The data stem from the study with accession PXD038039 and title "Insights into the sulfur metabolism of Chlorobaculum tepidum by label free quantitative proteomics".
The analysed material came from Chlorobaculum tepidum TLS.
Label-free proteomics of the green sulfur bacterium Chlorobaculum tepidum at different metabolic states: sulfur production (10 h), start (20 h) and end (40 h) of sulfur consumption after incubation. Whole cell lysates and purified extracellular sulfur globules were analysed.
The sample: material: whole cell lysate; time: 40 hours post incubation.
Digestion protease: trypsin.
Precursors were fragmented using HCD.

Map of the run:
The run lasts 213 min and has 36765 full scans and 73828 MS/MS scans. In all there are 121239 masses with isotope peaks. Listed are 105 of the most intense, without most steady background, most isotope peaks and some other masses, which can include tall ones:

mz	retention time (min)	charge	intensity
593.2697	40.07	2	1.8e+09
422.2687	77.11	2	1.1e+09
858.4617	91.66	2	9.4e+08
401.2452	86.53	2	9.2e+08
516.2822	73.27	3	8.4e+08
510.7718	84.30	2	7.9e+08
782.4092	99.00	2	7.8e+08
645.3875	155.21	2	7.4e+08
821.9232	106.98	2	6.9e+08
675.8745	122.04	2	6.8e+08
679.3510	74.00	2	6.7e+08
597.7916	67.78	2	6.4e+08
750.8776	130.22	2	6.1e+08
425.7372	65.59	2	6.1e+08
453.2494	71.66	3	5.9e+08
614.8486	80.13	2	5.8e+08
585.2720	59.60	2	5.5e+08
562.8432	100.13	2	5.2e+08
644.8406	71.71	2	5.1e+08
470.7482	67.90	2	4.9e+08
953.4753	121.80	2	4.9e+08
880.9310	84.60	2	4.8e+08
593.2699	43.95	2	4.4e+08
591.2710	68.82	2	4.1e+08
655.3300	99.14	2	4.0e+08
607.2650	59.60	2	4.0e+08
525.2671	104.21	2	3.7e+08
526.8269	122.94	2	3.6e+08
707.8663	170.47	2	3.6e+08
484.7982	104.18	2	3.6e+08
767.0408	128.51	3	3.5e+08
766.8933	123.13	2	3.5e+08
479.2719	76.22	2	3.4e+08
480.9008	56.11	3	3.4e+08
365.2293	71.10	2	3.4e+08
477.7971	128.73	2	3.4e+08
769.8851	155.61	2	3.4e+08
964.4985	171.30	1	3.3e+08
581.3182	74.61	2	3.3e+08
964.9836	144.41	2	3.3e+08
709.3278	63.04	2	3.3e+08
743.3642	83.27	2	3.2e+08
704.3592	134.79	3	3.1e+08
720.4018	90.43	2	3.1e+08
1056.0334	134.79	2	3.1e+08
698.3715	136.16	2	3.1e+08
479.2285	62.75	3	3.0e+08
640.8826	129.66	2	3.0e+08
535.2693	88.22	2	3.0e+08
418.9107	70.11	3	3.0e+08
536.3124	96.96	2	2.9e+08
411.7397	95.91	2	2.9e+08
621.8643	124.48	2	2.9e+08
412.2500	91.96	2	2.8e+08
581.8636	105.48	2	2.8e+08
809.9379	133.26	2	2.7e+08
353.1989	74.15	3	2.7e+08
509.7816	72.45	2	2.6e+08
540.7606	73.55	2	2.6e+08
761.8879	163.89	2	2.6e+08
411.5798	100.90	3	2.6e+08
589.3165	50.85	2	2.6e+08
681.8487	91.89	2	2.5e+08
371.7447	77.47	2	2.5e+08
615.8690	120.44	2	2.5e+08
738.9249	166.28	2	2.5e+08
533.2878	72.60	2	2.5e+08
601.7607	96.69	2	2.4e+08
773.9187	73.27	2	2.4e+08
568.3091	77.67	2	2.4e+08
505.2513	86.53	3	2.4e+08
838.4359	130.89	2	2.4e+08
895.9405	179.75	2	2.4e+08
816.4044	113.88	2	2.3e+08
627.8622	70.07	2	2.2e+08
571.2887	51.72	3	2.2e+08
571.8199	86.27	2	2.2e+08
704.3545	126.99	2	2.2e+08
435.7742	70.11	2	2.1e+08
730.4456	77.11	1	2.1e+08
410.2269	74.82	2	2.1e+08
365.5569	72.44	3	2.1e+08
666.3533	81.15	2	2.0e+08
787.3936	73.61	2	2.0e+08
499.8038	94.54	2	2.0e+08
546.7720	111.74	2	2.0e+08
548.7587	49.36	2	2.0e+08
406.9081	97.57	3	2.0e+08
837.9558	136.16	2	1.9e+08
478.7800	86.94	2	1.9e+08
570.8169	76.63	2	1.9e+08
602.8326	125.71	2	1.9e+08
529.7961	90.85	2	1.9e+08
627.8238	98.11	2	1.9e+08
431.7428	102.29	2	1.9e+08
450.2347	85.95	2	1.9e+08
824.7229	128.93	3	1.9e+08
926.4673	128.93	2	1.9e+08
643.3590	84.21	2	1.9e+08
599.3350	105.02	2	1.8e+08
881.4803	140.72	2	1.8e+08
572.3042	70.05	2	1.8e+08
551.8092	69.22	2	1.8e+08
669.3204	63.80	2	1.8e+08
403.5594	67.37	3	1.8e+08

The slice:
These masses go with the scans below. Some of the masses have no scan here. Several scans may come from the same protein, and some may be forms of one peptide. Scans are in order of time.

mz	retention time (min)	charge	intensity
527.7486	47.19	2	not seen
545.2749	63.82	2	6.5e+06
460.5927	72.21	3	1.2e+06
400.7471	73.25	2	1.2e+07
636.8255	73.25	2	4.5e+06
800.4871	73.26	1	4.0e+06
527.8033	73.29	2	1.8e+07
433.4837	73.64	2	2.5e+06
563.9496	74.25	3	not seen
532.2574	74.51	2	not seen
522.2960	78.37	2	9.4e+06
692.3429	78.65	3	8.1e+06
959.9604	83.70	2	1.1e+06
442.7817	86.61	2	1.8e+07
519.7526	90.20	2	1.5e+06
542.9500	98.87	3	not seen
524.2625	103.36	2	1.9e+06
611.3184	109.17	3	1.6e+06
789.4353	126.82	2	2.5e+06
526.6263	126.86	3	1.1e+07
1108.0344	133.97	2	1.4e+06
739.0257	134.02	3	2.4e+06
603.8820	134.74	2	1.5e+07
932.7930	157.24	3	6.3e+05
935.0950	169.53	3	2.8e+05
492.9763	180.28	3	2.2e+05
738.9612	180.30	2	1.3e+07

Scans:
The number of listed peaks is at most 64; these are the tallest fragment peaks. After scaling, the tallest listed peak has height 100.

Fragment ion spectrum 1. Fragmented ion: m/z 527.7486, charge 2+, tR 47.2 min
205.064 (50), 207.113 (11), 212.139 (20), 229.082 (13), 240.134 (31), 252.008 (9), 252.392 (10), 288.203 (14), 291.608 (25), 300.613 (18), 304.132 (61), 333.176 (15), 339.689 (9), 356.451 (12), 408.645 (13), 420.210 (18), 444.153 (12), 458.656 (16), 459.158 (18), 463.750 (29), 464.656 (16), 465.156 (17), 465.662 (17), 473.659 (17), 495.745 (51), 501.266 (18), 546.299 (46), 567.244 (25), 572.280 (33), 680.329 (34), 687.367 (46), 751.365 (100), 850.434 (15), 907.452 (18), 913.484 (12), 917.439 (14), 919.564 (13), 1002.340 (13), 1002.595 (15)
Assigned peaks: 333.176 is y3, 420.210 is y4, 567.244 is y5, 680.329 is y6, 751.365 is y7, 850.434 is y8, 907.452 is y9, 205.064 is b2, 304.132 is b3, 687.367 is y7-CH4SO, 240.134 is b3-CH4SO
Interpretation: M[Oxidation]GVALM[Oxidation]SGEK 0.99

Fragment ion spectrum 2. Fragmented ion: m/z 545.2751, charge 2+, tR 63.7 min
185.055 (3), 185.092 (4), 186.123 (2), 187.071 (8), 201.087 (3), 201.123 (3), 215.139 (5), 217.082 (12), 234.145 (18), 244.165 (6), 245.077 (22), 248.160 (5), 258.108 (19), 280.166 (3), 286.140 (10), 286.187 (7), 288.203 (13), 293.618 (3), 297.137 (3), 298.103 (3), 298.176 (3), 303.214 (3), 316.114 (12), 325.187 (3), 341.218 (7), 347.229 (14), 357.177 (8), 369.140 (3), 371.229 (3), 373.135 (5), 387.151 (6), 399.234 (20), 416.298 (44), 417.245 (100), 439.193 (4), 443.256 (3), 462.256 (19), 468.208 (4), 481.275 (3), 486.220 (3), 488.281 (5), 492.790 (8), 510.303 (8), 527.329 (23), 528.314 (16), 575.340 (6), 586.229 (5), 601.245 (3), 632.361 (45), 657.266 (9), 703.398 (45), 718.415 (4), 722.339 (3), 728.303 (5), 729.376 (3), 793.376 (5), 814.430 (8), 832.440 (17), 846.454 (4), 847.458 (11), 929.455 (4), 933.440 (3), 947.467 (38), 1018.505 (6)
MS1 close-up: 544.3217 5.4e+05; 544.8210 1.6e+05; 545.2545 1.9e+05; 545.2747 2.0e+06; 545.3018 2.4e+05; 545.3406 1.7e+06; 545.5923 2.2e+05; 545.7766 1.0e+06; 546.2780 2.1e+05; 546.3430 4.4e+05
Assigned peaks: 234.145 is y2, 347.229 is y3, 462.256 is y4, 575.340 is y5, 632.361 is y6, 703.398 is y7, 832.440 is y8, 947.467 is y9, 1018.505 is y10, 258.108 is b3, 387.151 is b4, 814.430 is y8-H2O, 929.455 is y9-H2O, 369.140 is b4-H2O, 286.140 is int(GID), 298.103 is int(ADE-H2O), 316.114 is int(ADE), 357.177 is int(AGID), 373.135 is int(DEAG)
Interpretation: AADEAGIDLSK 0.99
Further peaks fit a co-eluting peptide: THEAM[Oxidation]AALAETM[Oxidation]TPK, charge 3, m/z 545.26; its peaks: 244.165 is y2, 439.193 is b4, 586.229 is b5, 657.266 is b6, 722.339 is y6, 728.303 is b7, 793.376 is y7

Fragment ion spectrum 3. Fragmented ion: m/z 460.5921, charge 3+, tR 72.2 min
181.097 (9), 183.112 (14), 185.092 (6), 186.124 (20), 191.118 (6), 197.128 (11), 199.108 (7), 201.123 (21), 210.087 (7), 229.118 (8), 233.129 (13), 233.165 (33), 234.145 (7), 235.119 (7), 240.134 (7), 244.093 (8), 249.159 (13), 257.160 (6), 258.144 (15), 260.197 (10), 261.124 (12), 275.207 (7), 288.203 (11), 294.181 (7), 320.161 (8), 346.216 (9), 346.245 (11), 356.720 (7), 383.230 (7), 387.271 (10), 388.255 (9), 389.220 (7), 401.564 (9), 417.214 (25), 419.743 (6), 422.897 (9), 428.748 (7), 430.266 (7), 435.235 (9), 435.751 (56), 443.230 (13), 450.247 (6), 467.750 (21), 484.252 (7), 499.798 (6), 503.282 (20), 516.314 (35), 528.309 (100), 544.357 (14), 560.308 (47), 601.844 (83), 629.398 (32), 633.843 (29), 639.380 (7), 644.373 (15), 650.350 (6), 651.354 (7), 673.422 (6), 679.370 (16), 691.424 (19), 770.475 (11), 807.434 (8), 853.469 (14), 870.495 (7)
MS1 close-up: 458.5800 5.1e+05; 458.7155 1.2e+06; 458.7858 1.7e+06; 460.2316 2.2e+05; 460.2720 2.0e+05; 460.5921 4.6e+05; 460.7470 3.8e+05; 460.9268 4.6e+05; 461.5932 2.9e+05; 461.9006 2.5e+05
Assigned peaks: 435.235 is y3, 467.750 is y7 2+, 560.308 is y9 2+, 633.843 is y10 2+, 422.897 is y10 3+, 870.495 is y7-CH4SO, 435.751 is y7-CH4SO 2+, 528.309 is y9-CH4SO 2+, 601.844 is y10-CH4SO 2+, 233.165 is a2
Interpretation: IFGKPVM[Oxidation]RPYR 0.90

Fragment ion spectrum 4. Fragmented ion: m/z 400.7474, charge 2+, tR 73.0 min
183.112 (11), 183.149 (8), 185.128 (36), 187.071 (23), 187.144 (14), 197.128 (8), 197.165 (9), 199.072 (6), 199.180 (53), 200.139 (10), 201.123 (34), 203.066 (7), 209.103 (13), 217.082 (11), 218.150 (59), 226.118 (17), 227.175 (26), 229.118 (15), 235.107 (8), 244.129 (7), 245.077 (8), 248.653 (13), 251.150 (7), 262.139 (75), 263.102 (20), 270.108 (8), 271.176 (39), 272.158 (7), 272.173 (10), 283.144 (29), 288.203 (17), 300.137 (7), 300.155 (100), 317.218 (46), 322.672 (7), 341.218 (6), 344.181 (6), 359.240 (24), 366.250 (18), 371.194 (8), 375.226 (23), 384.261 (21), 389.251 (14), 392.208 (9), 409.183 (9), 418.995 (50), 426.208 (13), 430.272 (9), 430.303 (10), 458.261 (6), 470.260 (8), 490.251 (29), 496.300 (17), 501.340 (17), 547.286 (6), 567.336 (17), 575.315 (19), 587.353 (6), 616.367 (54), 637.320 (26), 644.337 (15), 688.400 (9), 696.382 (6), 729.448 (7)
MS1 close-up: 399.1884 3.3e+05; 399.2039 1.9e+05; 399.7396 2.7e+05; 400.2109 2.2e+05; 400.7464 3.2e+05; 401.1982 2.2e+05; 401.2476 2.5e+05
Assigned peaks: 218.150 is y2, 317.218 is y3, 430.303 is y4, 501.340 is y5, 616.367 is y6, 729.448 is y7, 185.128 is b2, 300.155 is b3, 371.194 is b4, 200.139 is y2-H2O, 201.123 is y2-NH3, 272.158 is a3
Interpretation: ALDAIVAK 0.99

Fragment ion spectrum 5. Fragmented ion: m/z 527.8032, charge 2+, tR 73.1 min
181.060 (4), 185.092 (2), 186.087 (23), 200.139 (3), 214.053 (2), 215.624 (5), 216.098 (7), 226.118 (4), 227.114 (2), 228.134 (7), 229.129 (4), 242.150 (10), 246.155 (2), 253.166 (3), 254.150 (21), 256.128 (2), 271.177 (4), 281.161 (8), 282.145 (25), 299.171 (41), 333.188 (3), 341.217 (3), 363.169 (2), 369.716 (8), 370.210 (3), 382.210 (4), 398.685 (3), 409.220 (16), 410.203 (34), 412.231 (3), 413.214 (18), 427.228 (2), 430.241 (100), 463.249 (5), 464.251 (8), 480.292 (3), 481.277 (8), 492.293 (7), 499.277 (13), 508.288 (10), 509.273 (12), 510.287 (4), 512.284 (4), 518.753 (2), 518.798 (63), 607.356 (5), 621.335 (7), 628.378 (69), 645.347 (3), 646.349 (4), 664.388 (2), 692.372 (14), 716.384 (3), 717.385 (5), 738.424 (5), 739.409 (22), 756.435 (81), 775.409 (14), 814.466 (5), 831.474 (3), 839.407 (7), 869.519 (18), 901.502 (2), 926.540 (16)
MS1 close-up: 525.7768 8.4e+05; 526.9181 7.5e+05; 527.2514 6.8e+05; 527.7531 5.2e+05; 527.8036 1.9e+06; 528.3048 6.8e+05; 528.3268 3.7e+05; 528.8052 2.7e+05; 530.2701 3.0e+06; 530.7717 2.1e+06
Assigned peaks: 246.155 is y2, 333.188 is y3, 430.241 is y4, 628.378 is y6, 756.435 is y7, 869.519 is y8, 926.540 is y9, 186.087 is b2, 299.171 is b3, 427.228 is b4, 229.129 is y2-NH3, 412.231 is y4-H2O, 413.214 is y4-NH3, 512.284 is y5-NH3, 738.424 is y7-H2O, 739.409 is y7-NH3, 369.716 is y7-H2O 2+, 370.210 is y7-NH3 2+, 281.161 is b3-H2O, 282.145 is b3-NH3, 409.220 is b4-H2O, 410.203 is b4-NH3, 508.288 is b5-H2O, 509.273 is b5-NH3, 607.356 is b6-H2O, 271.177 is a3, 518.798 is prec-H2O 2+, 185.092 is int(PS), 200.139 is int(QV-CO), 228.134 is int(QV), 242.150 is int(IQ), 256.128 is int(PSA), 341.217 is int(IQV)
Interpretation: QGIQVVPSAR 0.99

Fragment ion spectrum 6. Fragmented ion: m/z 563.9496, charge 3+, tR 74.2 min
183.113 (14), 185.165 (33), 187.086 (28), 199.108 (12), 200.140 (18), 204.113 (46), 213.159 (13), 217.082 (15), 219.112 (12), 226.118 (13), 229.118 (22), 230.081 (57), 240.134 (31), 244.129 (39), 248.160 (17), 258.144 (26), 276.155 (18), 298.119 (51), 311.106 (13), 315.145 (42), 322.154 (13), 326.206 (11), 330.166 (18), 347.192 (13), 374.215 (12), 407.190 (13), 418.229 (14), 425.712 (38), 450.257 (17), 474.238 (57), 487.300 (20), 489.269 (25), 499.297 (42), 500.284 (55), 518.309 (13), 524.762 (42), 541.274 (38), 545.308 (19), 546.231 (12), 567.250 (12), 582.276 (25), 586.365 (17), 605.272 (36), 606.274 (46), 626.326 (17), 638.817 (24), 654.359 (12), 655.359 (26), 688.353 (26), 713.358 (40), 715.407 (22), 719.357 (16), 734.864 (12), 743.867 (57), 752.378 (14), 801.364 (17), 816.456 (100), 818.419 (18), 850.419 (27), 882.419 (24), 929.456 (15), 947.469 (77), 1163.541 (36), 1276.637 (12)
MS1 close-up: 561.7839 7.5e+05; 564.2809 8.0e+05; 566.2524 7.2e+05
Assigned peaks: 276.155 is y2, 347.192 is y3, 418.229 is y4, 489.269 is y5, 626.326 is y6, 713.358 is y7, 850.419 is y8, 425.712 is y8 2+, 947.469 is y9, 474.238 is y9 2+, 524.762 is y10 2+, 1163.541 is y11, 582.276 is y11 2+, 1276.637 is y12, 638.817 is y12 2+, 688.353 is y13 2+, 752.378 is y14 2+, 315.145 is b2, 258.144 is y2-H2O, 330.166 is y3-NH3, 929.456 is y9-H2O, 743.867 is y14-NH3 2+, 298.119 is b2-NH3, 185.165 is int(VI-CO), 199.108 is int(TP), 213.159 is int(VI), 217.082 is int(DT), 229.118 is int(ID)
Interpretation: WQVIDTPHSHAAAEK 0.99

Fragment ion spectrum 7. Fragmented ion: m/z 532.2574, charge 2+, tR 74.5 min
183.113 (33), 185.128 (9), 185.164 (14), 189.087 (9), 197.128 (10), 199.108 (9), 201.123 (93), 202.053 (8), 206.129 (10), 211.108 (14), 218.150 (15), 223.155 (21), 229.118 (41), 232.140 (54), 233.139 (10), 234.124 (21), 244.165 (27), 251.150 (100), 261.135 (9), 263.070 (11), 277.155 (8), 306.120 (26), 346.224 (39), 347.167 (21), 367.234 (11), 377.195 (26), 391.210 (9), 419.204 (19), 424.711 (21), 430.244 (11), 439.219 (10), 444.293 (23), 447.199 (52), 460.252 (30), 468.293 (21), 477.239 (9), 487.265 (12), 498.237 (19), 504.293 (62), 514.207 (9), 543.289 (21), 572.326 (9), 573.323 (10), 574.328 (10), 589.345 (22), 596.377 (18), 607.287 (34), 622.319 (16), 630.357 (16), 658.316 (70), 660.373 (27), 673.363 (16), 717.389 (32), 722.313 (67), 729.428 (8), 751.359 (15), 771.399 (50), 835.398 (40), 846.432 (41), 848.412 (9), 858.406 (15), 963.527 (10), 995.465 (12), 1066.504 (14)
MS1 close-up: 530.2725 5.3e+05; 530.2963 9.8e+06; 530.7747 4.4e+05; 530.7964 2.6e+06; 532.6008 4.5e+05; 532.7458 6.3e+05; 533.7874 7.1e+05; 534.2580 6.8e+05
Assigned peaks: 232.140 is y2, 347.167 is y3, 460.252 is y4, 607.287 is y5, 722.313 is y6, 835.398 is y7, 229.118 is b2, 543.289 is y5-CH4SO, 658.316 is y6-CH4SO, 771.399 is y7-CH4SO, 211.108 is b2-H2O, 439.219 is b4-H2O, 201.123 is a2
Interpretation: EVIDM[Oxidation]LDGR 0.99

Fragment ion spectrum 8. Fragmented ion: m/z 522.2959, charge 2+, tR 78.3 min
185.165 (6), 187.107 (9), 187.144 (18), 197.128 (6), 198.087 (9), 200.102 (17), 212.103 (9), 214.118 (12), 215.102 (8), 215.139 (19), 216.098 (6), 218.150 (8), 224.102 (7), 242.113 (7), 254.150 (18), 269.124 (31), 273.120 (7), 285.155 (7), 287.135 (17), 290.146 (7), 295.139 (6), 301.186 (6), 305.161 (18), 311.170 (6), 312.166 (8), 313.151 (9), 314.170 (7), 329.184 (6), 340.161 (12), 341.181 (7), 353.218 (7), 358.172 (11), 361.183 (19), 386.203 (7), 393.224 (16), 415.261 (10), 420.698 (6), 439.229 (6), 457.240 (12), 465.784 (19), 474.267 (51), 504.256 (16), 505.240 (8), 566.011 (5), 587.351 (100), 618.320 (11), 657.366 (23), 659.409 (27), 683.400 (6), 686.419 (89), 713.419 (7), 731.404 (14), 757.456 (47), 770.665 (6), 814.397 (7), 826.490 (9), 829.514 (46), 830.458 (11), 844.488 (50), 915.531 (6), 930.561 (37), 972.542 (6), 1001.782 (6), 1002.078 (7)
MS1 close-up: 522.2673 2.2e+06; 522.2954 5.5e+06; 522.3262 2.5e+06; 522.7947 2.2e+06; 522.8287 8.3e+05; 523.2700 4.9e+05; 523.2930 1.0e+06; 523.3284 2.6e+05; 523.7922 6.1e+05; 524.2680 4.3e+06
Assigned peaks: 290.146 is y2, 361.183 is y3, 474.267 is y4, 587.351 is y5, 686.419 is y6, 757.456 is y7, 844.488 is y8, 915.531 is y9, 972.542 is y10, 200.102 is b3, 287.135 is b4, 358.172 is b5, 457.240 is b6, 273.120 is y2-NH3, 269.124 is b4-H2O, 340.161 is b5-H2O, 439.229 is b6-H2O, 198.087 is int(GAS-H2O), 216.098 is int(GAS), 329.184 is int(ASAV)
Interpretation: AGASAVILADR 0.99

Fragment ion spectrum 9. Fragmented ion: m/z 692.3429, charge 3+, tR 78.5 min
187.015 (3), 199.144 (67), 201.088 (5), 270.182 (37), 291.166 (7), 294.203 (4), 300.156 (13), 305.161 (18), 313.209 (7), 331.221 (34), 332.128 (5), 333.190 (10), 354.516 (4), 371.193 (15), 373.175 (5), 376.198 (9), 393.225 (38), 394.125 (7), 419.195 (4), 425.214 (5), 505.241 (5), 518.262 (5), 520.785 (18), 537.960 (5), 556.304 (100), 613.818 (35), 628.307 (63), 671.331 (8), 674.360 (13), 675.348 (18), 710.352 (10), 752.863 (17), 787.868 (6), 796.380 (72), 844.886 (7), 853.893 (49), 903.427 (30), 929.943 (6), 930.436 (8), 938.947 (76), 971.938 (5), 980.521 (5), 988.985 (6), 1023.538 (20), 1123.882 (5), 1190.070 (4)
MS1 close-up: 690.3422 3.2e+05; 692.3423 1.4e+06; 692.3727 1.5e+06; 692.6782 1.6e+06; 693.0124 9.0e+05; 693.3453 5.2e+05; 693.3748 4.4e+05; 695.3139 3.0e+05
Assigned peaks: 331.221 is y2, 520.785 is y9 2+, 556.304 is y10 2+, 613.818 is y11 2+, 671.331 is y12 2+, 752.863 is y13 2+, 796.380 is y14 2+, 853.893 is y15 2+, 903.427 is y16 2+, 938.947 is y17 2+, 199.144 is b2, 270.182 is b3, 313.209 is y2-H2O, 1023.538 is y9-NH3, 787.868 is y14-NH3 2+, 844.886 is y15-H2O 2+, 929.943 is y17-H2O 2+, 930.436 is y17-NH3 2+, 373.175 is int(AVDS), 394.125 is int(YDD), 425.214 is int(PAQQ)
Interpretation: VVAVDSYDDAPAQQVADRR 0.99

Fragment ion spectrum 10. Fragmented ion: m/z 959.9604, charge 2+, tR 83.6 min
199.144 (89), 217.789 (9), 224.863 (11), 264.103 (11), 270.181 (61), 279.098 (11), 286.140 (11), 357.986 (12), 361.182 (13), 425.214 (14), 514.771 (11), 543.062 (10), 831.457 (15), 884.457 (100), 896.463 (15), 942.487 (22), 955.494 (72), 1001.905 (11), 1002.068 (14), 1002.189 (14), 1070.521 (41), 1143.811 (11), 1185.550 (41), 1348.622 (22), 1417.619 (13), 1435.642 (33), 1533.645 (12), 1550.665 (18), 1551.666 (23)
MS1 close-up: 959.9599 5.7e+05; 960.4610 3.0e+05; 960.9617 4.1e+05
Assigned peaks: 361.182 is y3, 884.457 is y8, 955.494 is y9, 1070.521 is y10, 1185.550 is y11, 1348.622 is y12, 1435.642 is y13, 1550.665 is y14, 199.144 is b2, 270.181 is b3, 1533.645 is y14-NH3, 279.098 is int(YD), 286.140 is int(AVD), 425.214 is int(PAQQ), 1551.666 is y14 M+1
Interpretation: VVAVDSYDDAPAQQVADR 0.99

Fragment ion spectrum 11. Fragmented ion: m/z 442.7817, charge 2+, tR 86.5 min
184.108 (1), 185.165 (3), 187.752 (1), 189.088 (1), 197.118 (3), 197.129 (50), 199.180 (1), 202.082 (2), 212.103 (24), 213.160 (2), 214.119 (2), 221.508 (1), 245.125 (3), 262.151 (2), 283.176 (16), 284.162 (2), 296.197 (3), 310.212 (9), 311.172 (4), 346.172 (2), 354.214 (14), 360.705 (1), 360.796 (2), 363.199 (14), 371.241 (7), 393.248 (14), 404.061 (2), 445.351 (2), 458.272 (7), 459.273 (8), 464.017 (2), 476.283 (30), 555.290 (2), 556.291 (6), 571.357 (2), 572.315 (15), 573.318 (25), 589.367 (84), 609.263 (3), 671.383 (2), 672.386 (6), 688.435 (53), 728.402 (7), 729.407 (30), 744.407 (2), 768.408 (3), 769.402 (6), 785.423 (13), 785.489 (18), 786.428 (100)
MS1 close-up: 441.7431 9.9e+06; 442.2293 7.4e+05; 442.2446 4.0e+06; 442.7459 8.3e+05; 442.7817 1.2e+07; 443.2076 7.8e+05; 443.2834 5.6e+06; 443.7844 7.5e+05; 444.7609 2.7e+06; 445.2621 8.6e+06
Assigned peaks: 262.151 is y2, 363.199 is y3, 476.283 is y4, 589.367 is y5, 688.435 is y6, 785.489 is y7, 393.248 is y7 2+, 197.129 is b2, 296.197 is b3, 245.125 is y2-NH3, 346.172 is y3-NH3, 458.272 is y4-H2O, 571.357 is y5-H2O, 185.165 is int(VI-CO), 189.088 is int(TS), 213.160 is int(VI), 310.212 is int(PVI)
Interpretation: VPVILTSR 0.99

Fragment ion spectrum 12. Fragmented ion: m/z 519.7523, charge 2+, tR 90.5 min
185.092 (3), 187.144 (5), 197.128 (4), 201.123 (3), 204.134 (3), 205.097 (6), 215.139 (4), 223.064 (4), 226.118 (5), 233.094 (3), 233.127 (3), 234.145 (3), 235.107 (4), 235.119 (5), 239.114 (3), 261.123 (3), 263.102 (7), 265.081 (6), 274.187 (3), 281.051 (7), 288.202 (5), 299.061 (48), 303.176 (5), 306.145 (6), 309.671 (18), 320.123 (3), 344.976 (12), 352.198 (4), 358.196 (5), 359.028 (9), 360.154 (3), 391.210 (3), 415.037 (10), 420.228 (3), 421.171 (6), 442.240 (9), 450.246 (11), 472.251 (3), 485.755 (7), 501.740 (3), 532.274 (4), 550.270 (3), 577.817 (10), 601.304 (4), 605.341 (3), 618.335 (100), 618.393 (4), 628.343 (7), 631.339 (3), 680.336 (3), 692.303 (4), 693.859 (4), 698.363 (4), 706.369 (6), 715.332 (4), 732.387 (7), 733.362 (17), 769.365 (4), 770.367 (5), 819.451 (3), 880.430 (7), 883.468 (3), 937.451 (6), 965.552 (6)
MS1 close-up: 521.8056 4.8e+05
Assigned peaks: 303.176 is y3, 450.246 is y4, 618.335 is y6, 309.671 is y6 2+, 733.362 is y7, 880.430 is y8, 937.451 is y9, 306.145 is b3, 421.171 is b4, 601.304 is y6-NH3, 320.123 is int(GFD), 360.154 is int(FDP)
Interpretation: TGFDPAFGAR 0.85
Further peaks fit a co-eluting peptide: RSDIENITVEEVR, charge 3, m/z 520.61; its peaks: 274.187 is y2, 472.251 is b4, 532.274 is y4, 631.339 is y5, 715.332 is b6, 732.387 is y6

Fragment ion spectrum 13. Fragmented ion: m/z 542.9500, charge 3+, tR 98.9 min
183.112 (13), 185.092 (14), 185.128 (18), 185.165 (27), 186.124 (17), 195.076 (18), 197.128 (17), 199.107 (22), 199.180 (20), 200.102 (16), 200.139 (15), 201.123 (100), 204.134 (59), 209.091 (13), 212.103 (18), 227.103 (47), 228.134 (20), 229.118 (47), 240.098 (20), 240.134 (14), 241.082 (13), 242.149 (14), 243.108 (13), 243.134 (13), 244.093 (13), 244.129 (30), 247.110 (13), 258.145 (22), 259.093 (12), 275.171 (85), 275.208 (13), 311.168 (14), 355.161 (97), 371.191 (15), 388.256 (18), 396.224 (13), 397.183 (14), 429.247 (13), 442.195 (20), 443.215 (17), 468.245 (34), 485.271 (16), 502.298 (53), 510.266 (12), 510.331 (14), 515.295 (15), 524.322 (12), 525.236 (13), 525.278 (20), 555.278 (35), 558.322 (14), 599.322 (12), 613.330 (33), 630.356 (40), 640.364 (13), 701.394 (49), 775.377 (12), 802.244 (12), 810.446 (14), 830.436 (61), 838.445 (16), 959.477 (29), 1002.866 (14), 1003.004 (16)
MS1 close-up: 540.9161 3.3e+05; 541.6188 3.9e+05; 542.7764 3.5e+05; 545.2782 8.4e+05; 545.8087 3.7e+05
Assigned peaks: 204.134 is y2, 275.171 is y3, 388.256 is y4, 502.298 is y5, 630.356 is y6, 701.394 is y7, 830.436 is y8, 959.477 is y9, 201.123 is b2, 555.278 is b5, 186.124 is y2-H2O, 258.145 is y3-NH3, 485.271 is y5-NH3, 613.330 is y6-NH3, 183.112 is b2-H2O, 242.149 is int(IAG), 355.161 is int(PEQ), 371.191 is int(EQL), 442.195 is int(SPEQ), 443.215 is int(LEEA), 468.245 is int(PEQL)
Interpretation: ISPEQLEEAQNIAGK 0.99

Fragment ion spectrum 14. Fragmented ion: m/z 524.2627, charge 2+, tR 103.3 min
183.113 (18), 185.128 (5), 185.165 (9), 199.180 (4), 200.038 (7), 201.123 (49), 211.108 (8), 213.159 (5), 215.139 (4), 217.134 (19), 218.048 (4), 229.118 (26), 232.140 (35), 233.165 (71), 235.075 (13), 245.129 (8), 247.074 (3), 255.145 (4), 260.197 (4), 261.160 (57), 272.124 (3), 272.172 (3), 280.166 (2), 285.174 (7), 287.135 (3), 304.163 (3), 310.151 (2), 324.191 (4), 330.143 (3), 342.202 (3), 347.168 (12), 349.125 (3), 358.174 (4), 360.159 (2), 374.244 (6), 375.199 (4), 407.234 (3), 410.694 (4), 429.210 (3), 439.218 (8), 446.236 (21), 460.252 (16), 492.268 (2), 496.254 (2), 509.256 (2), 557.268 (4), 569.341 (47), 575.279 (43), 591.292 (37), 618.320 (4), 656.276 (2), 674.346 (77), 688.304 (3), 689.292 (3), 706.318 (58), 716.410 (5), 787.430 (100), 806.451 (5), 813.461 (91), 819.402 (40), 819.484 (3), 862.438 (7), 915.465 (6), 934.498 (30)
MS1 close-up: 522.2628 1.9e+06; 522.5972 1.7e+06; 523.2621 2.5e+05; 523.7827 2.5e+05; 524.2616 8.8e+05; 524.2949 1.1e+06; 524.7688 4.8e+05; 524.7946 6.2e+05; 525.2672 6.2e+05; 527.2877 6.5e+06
Relative to scan 7, the neutral mass is about 15.99 Da lighter. The peaks in common include scan 7's b2, y2, y3 and y4. Moved by the same mass: that scan's y5 to 591.292, y6 to 706.318, y7 to 819.402.
Assigned peaks: 232.140 is y2, 347.168 is y3, 460.252 is y4, 591.292 is y5, 706.318 is y6, 819.402 is y7, 229.118 is b2, 342.202 is b3, 330.143 is y3-NH3, 688.304 is y6-H2O, 689.292 is y6-NH3, 211.108 is b2-H2O, 324.191 is b3-H2O, 439.218 is b4-H2O, 201.123 is a2, 360.159 is int(IDM)
Interpretation: EVIDMLDGR 0.99
Further peaks fit a co-eluting peptide: IFIVEAAER, charge 2, m/z 524.30; its peaks: 261.160 is b2, 304.163 is y2, 374.244 is b3, 375.199 is y3, 446.236 is y4, 575.279 is y5, 674.346 is y6, 787.430 is y7, 934.498 is y8

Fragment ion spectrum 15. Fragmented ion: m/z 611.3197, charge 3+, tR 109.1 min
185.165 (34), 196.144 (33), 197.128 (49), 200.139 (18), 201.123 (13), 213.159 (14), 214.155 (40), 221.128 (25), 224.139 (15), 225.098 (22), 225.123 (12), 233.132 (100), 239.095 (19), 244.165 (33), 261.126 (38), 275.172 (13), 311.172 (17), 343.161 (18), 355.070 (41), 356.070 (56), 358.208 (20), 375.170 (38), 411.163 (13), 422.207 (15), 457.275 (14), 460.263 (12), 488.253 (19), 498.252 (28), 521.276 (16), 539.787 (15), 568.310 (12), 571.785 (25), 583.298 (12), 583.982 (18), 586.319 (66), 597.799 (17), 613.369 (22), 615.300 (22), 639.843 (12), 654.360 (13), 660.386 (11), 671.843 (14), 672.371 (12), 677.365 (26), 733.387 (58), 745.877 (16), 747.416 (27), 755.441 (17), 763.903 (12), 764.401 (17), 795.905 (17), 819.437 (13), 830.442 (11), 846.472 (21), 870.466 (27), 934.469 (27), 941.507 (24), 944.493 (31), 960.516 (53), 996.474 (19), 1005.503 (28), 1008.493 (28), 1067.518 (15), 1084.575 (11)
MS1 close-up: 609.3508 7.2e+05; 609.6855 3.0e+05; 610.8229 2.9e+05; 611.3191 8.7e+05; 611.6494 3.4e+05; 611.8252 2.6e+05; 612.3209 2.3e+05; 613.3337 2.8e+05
Assigned peaks: 275.172 is y3, 422.207 is y4, 521.276 is y5, 677.365 is y7, 819.437 is y9, 934.469 is y10, 1005.503 is y11, 571.785 is y12 2+, 615.300 is y13 2+, 671.843 is y14 2+, 795.905 is y16 2+, 200.139 is y2-H2O, 201.123 is y2-NH3, 358.208 is y4-CH4SO, 457.275 is y5-CH4SO, 613.369 is y7-CH4SO, 755.441 is y9-CH4SO, 870.466 is y10-CH4SO, 941.507 is y11-CH4SO, 539.787 is y12-CH4SO 2+, 583.298 is y13-CH4SO 2+, 639.843 is y14-CH4SO 2+, 763.903 is y16-CH4SO 2+, 224.139 is b2-H2O, 225.123 is b2-NH3, 586.319 is b5-NH3, 672.371 is b6-H2O, 996.474 is b9-NH3, 498.252 is b9-H2O 2+, 1067.518 is b10-NH3, 597.799 is b12-H2O 2+, 214.155 is a2, 375.170 is int(VM[Oxidation]GA), 411.163 is int(SHAD), 764.401 is y16-CH4SO 2+ M+1
Interpretation: QLTFISHADAAGVVM[Oxidation]GAK 0.99

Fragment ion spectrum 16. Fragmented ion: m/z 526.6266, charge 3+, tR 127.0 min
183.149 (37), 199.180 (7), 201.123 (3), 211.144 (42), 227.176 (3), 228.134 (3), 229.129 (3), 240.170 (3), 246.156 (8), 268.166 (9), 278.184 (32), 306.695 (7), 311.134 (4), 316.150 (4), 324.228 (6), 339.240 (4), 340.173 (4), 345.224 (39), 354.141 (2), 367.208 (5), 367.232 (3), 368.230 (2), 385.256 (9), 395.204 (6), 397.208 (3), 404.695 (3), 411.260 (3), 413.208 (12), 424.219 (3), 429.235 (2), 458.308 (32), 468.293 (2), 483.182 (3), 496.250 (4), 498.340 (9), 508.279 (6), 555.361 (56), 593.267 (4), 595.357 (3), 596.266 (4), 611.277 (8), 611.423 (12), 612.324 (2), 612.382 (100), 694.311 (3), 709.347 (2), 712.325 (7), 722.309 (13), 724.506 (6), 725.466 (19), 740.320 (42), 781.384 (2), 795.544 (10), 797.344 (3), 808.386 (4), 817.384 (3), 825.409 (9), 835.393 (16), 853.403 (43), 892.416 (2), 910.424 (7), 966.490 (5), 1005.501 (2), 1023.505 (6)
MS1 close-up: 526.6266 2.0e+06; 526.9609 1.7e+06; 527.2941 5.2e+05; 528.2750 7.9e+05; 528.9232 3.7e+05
Assigned peaks: 246.156 is y2, 345.224 is y3, 458.308 is y4, 555.361 is y5, 278.184 is y5 2+, 612.382 is y6, 306.695 is y6 2+, 725.466 is y7, 395.204 is b4, 496.250 is b5, 611.277 is b6, 740.320 is b7, 853.403 is b8, 966.490 is b9, 1023.505 is b10, 229.129 is y2-NH3, 595.357 is y6-NH3, 593.267 is b6-H2O, 722.309 is b7-H2O, 835.393 is b8-H2O, 1005.501 is b10-H2O, 367.208 is a4, 712.325 is a7, 825.409 is a8, 183.149 is int(PI-CO), 199.180 is int(LL-CO), 201.123 is int(SL), 211.144 is int(PI), 227.176 is int(LL), 268.166 is int(LGP), 354.141 is int(HTD), 367.232 is int(GPIV), 483.182 is int(HTDE)
Interpretation: GSLHTDELLGPIVAR 0.99

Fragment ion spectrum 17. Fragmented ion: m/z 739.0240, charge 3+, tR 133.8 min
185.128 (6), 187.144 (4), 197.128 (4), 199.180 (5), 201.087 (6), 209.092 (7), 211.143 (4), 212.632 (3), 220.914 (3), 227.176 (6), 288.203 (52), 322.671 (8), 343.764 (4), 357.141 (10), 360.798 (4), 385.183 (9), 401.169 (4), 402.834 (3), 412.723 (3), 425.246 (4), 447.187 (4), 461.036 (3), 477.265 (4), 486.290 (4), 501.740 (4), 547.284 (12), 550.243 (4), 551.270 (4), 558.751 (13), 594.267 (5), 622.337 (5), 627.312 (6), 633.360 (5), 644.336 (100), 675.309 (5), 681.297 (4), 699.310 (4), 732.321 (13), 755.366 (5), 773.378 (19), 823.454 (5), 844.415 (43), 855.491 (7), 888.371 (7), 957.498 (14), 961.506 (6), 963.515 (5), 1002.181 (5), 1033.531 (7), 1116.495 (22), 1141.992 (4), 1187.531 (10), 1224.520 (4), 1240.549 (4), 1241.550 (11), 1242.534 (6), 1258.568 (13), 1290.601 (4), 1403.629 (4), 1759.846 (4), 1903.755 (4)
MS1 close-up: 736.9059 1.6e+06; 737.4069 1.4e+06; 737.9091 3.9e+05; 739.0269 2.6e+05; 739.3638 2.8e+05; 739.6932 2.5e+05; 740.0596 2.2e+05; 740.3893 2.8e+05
Assigned peaks: 288.203 is y2, 547.284 is y5, 644.336 is y6, 322.671 is y6 2+, 773.378 is y7, 844.415 is y8, 957.498 is y9, 385.183 is b4, 1116.495 is b11, 1187.531 is b12, 1258.568 is b13, 627.312 is y6-NH3, 755.366 is y7-H2O, 699.310 is b7-NH3, 1240.549 is b13-H2O, 1241.550 is b13-NH3, 185.128 is int(AL), 201.087 is int(AE), 357.141 is int(PGSD), 401.169 is int(DGLD), 447.187 is int(PSFD)
Interpretation: VGNNPSFDGLDAALAEPGSDIR 0.90

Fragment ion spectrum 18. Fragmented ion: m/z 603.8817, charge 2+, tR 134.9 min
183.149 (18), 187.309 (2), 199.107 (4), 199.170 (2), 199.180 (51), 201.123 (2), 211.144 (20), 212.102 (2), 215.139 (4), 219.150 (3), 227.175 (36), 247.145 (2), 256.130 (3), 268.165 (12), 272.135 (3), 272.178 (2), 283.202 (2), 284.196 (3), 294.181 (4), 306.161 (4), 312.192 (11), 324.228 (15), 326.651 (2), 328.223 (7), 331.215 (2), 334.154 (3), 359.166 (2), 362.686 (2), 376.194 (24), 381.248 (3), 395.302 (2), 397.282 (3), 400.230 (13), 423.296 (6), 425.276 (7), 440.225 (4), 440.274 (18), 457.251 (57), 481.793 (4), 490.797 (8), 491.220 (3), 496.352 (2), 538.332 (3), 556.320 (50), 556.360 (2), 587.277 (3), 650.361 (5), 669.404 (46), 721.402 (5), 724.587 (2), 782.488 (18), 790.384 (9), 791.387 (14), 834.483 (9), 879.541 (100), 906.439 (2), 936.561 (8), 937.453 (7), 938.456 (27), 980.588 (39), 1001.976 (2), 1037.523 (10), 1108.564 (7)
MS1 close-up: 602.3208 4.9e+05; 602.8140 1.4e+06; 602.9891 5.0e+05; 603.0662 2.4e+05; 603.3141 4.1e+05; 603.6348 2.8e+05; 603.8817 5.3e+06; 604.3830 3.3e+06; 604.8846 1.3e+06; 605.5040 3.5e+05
Assigned peaks: 400.230 is y4, 457.251 is y5, 556.320 is y6, 669.404 is y7, 782.488 is y8, 879.541 is y9, 440.274 is y9 2+, 980.588 is y10, 490.797 is y10 2+, 227.175 is b2, 328.223 is b3, 425.276 is b4, 440.225 is y5-NH3, 481.793 is y10-H2O 2+, 538.332 is y11-H2O 2+, 199.180 is a2, 397.282 is a4, 183.149 is int(PL-CO), 199.107 is int(TP), 211.144 is int(PL), 215.139 is int(IT), 294.181 is int(ITP-H2O), 312.192 is int(ITP), 324.228 is int(PLL), 423.296 is int(PLLV)
Interpretation: LITPLLVGPAGR 0.99

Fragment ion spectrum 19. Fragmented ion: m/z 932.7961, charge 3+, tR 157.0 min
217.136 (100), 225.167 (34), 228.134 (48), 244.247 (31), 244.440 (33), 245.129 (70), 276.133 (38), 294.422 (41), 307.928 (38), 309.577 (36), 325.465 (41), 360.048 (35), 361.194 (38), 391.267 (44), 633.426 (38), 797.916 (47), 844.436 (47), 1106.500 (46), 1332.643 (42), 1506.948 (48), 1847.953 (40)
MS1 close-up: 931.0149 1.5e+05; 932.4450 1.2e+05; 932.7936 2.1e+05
Assigned peaks: nothing assigned
Interpretation: unassigned

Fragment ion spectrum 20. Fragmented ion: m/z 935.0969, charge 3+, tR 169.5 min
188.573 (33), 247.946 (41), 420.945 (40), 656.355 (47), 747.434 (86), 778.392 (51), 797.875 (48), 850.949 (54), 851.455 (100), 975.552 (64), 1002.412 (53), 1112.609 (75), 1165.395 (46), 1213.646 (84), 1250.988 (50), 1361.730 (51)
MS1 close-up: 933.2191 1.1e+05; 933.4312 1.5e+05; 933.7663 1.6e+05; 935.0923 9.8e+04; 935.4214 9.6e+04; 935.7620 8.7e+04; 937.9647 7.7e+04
Assigned peaks: nothing assigned
Interpretation: not identified

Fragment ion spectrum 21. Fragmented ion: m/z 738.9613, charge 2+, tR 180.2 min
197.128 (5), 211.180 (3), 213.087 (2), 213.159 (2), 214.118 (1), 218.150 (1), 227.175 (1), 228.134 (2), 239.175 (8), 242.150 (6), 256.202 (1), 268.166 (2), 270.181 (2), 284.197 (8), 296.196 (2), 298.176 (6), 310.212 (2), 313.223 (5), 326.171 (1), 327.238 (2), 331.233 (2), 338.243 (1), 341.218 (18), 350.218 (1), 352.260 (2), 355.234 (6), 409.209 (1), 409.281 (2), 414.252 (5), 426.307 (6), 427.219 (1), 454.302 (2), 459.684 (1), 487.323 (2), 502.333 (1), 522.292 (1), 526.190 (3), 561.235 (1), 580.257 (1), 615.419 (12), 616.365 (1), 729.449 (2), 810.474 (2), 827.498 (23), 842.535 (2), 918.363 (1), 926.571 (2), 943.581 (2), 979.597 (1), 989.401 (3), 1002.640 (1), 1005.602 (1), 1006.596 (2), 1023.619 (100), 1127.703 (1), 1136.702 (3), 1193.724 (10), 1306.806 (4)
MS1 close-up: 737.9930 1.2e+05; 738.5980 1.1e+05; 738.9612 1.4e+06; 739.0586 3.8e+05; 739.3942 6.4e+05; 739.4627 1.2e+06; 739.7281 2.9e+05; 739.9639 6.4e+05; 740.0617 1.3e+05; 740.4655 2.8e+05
Assigned peaks: 502.333 is y4, 615.419 is y5, 827.498 is y7, 414.252 is y7 2+, 926.571 is y8, 1023.619 is y9, 1136.702 is y10, 1193.724 is y11, 1306.806 is y12, 284.197 is b3, 341.218 is b4, 454.302 is b5, 810.474 is y7-NH3, 1005.602 is y9-H2O, 1006.596 is y9-NH3, 256.202 is a3, 313.223 is a4, 426.307 is a5, 197.128 is int(PV), 213.087 is int(PD), 213.159 is int(VL), 227.175 is int(LL), 268.166 is int(GLP), 270.181 is int(VLG), 310.212 is int(LPV), 326.171 is int(PDI), 409.209 is int(PVPD), 427.219 is int(PDIT), 522.292 is int(PVPDI)
Interpretation: AVLGLPVPDITLLR 0.99

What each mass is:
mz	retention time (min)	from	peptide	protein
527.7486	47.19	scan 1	M[Oxidation]GVALM[Oxidation]SGEK	purT
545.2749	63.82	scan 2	AADEAGIDLSK	Phosphate acetyl/butyryltransferase family protein (Q8KDG5)
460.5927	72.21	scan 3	IFGKPVM[Oxidation]RPYR	purT
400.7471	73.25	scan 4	ALDAIVAK	purT
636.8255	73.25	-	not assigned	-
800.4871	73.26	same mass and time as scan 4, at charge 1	ALDAIVAK	purT
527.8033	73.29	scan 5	QGIQVVPSAR	purT
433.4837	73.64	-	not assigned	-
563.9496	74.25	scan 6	WQVIDTPHSHAAAEK	Phosphate acetyl/butyryltransferase family protein (Q8KDG5)
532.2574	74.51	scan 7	EVIDM[Oxidation]LDGR	purT
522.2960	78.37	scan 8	AGASAVILADR	purT
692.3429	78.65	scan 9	VVAVDSYDDAPAQQVADRR	purT
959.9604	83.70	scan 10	VVAVDSYDDAPAQQVADR	purT
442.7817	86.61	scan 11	VPVILTSR	Phosphate acetyl/butyryltransferase family protein (Q8KDG5)
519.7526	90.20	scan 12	TGFDPAFGAR	clpB1
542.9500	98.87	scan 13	ISPEQLEEAQNIAGK	purT
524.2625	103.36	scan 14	EVIDMLDGR	purT
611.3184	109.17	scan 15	QLTFISHADAAGVVM[Oxidation]GAK	Phosphate acetyl/butyryltransferase family protein (Q8KDG5)
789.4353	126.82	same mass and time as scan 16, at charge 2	GSLHTDELLGPIVAR	Phosphate acetyl/butyryltransferase family protein (Q8KDG5)
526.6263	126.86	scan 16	GSLHTDELLGPIVAR	Phosphate acetyl/butyryltransferase family protein (Q8KDG5)
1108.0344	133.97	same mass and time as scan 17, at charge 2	VGNNPSFDGLDAALAEPGSDIR	purT
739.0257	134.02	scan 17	VGNNPSFDGLDAALAEPGSDIR	purT
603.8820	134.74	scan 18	LITPLLVGPAGR	Phosphate acetyl/butyryltransferase family protein (Q8KDG5)
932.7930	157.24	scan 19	not assigned	-
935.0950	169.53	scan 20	not assigned	-
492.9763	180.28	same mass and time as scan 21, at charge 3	AVLGLPVPDITLLR	purT
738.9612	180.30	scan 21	AVLGLPVPDITLLR	purT

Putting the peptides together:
- Scans 1, 3, 4, 5, 7, 8, 9, 10, 13, 14, 17 and 21: 11 peptides of Formate-dependent phosphoribosylglycinamide formyltransferase (purT, Q8KDJ0). These scans cover residues 28-63, 87-96, 230-244, 298-355 and 357-366 of its 392 residues.
- Scans 2, 6, 11, 15, 16 and 18: 6 peptides of Phosphate acetyl/butyryltransferase family protein (CT1085, Q8KDG5). These scans cover residues 66-77, 81-106, 122-136 and 281-306 of its 333 residues.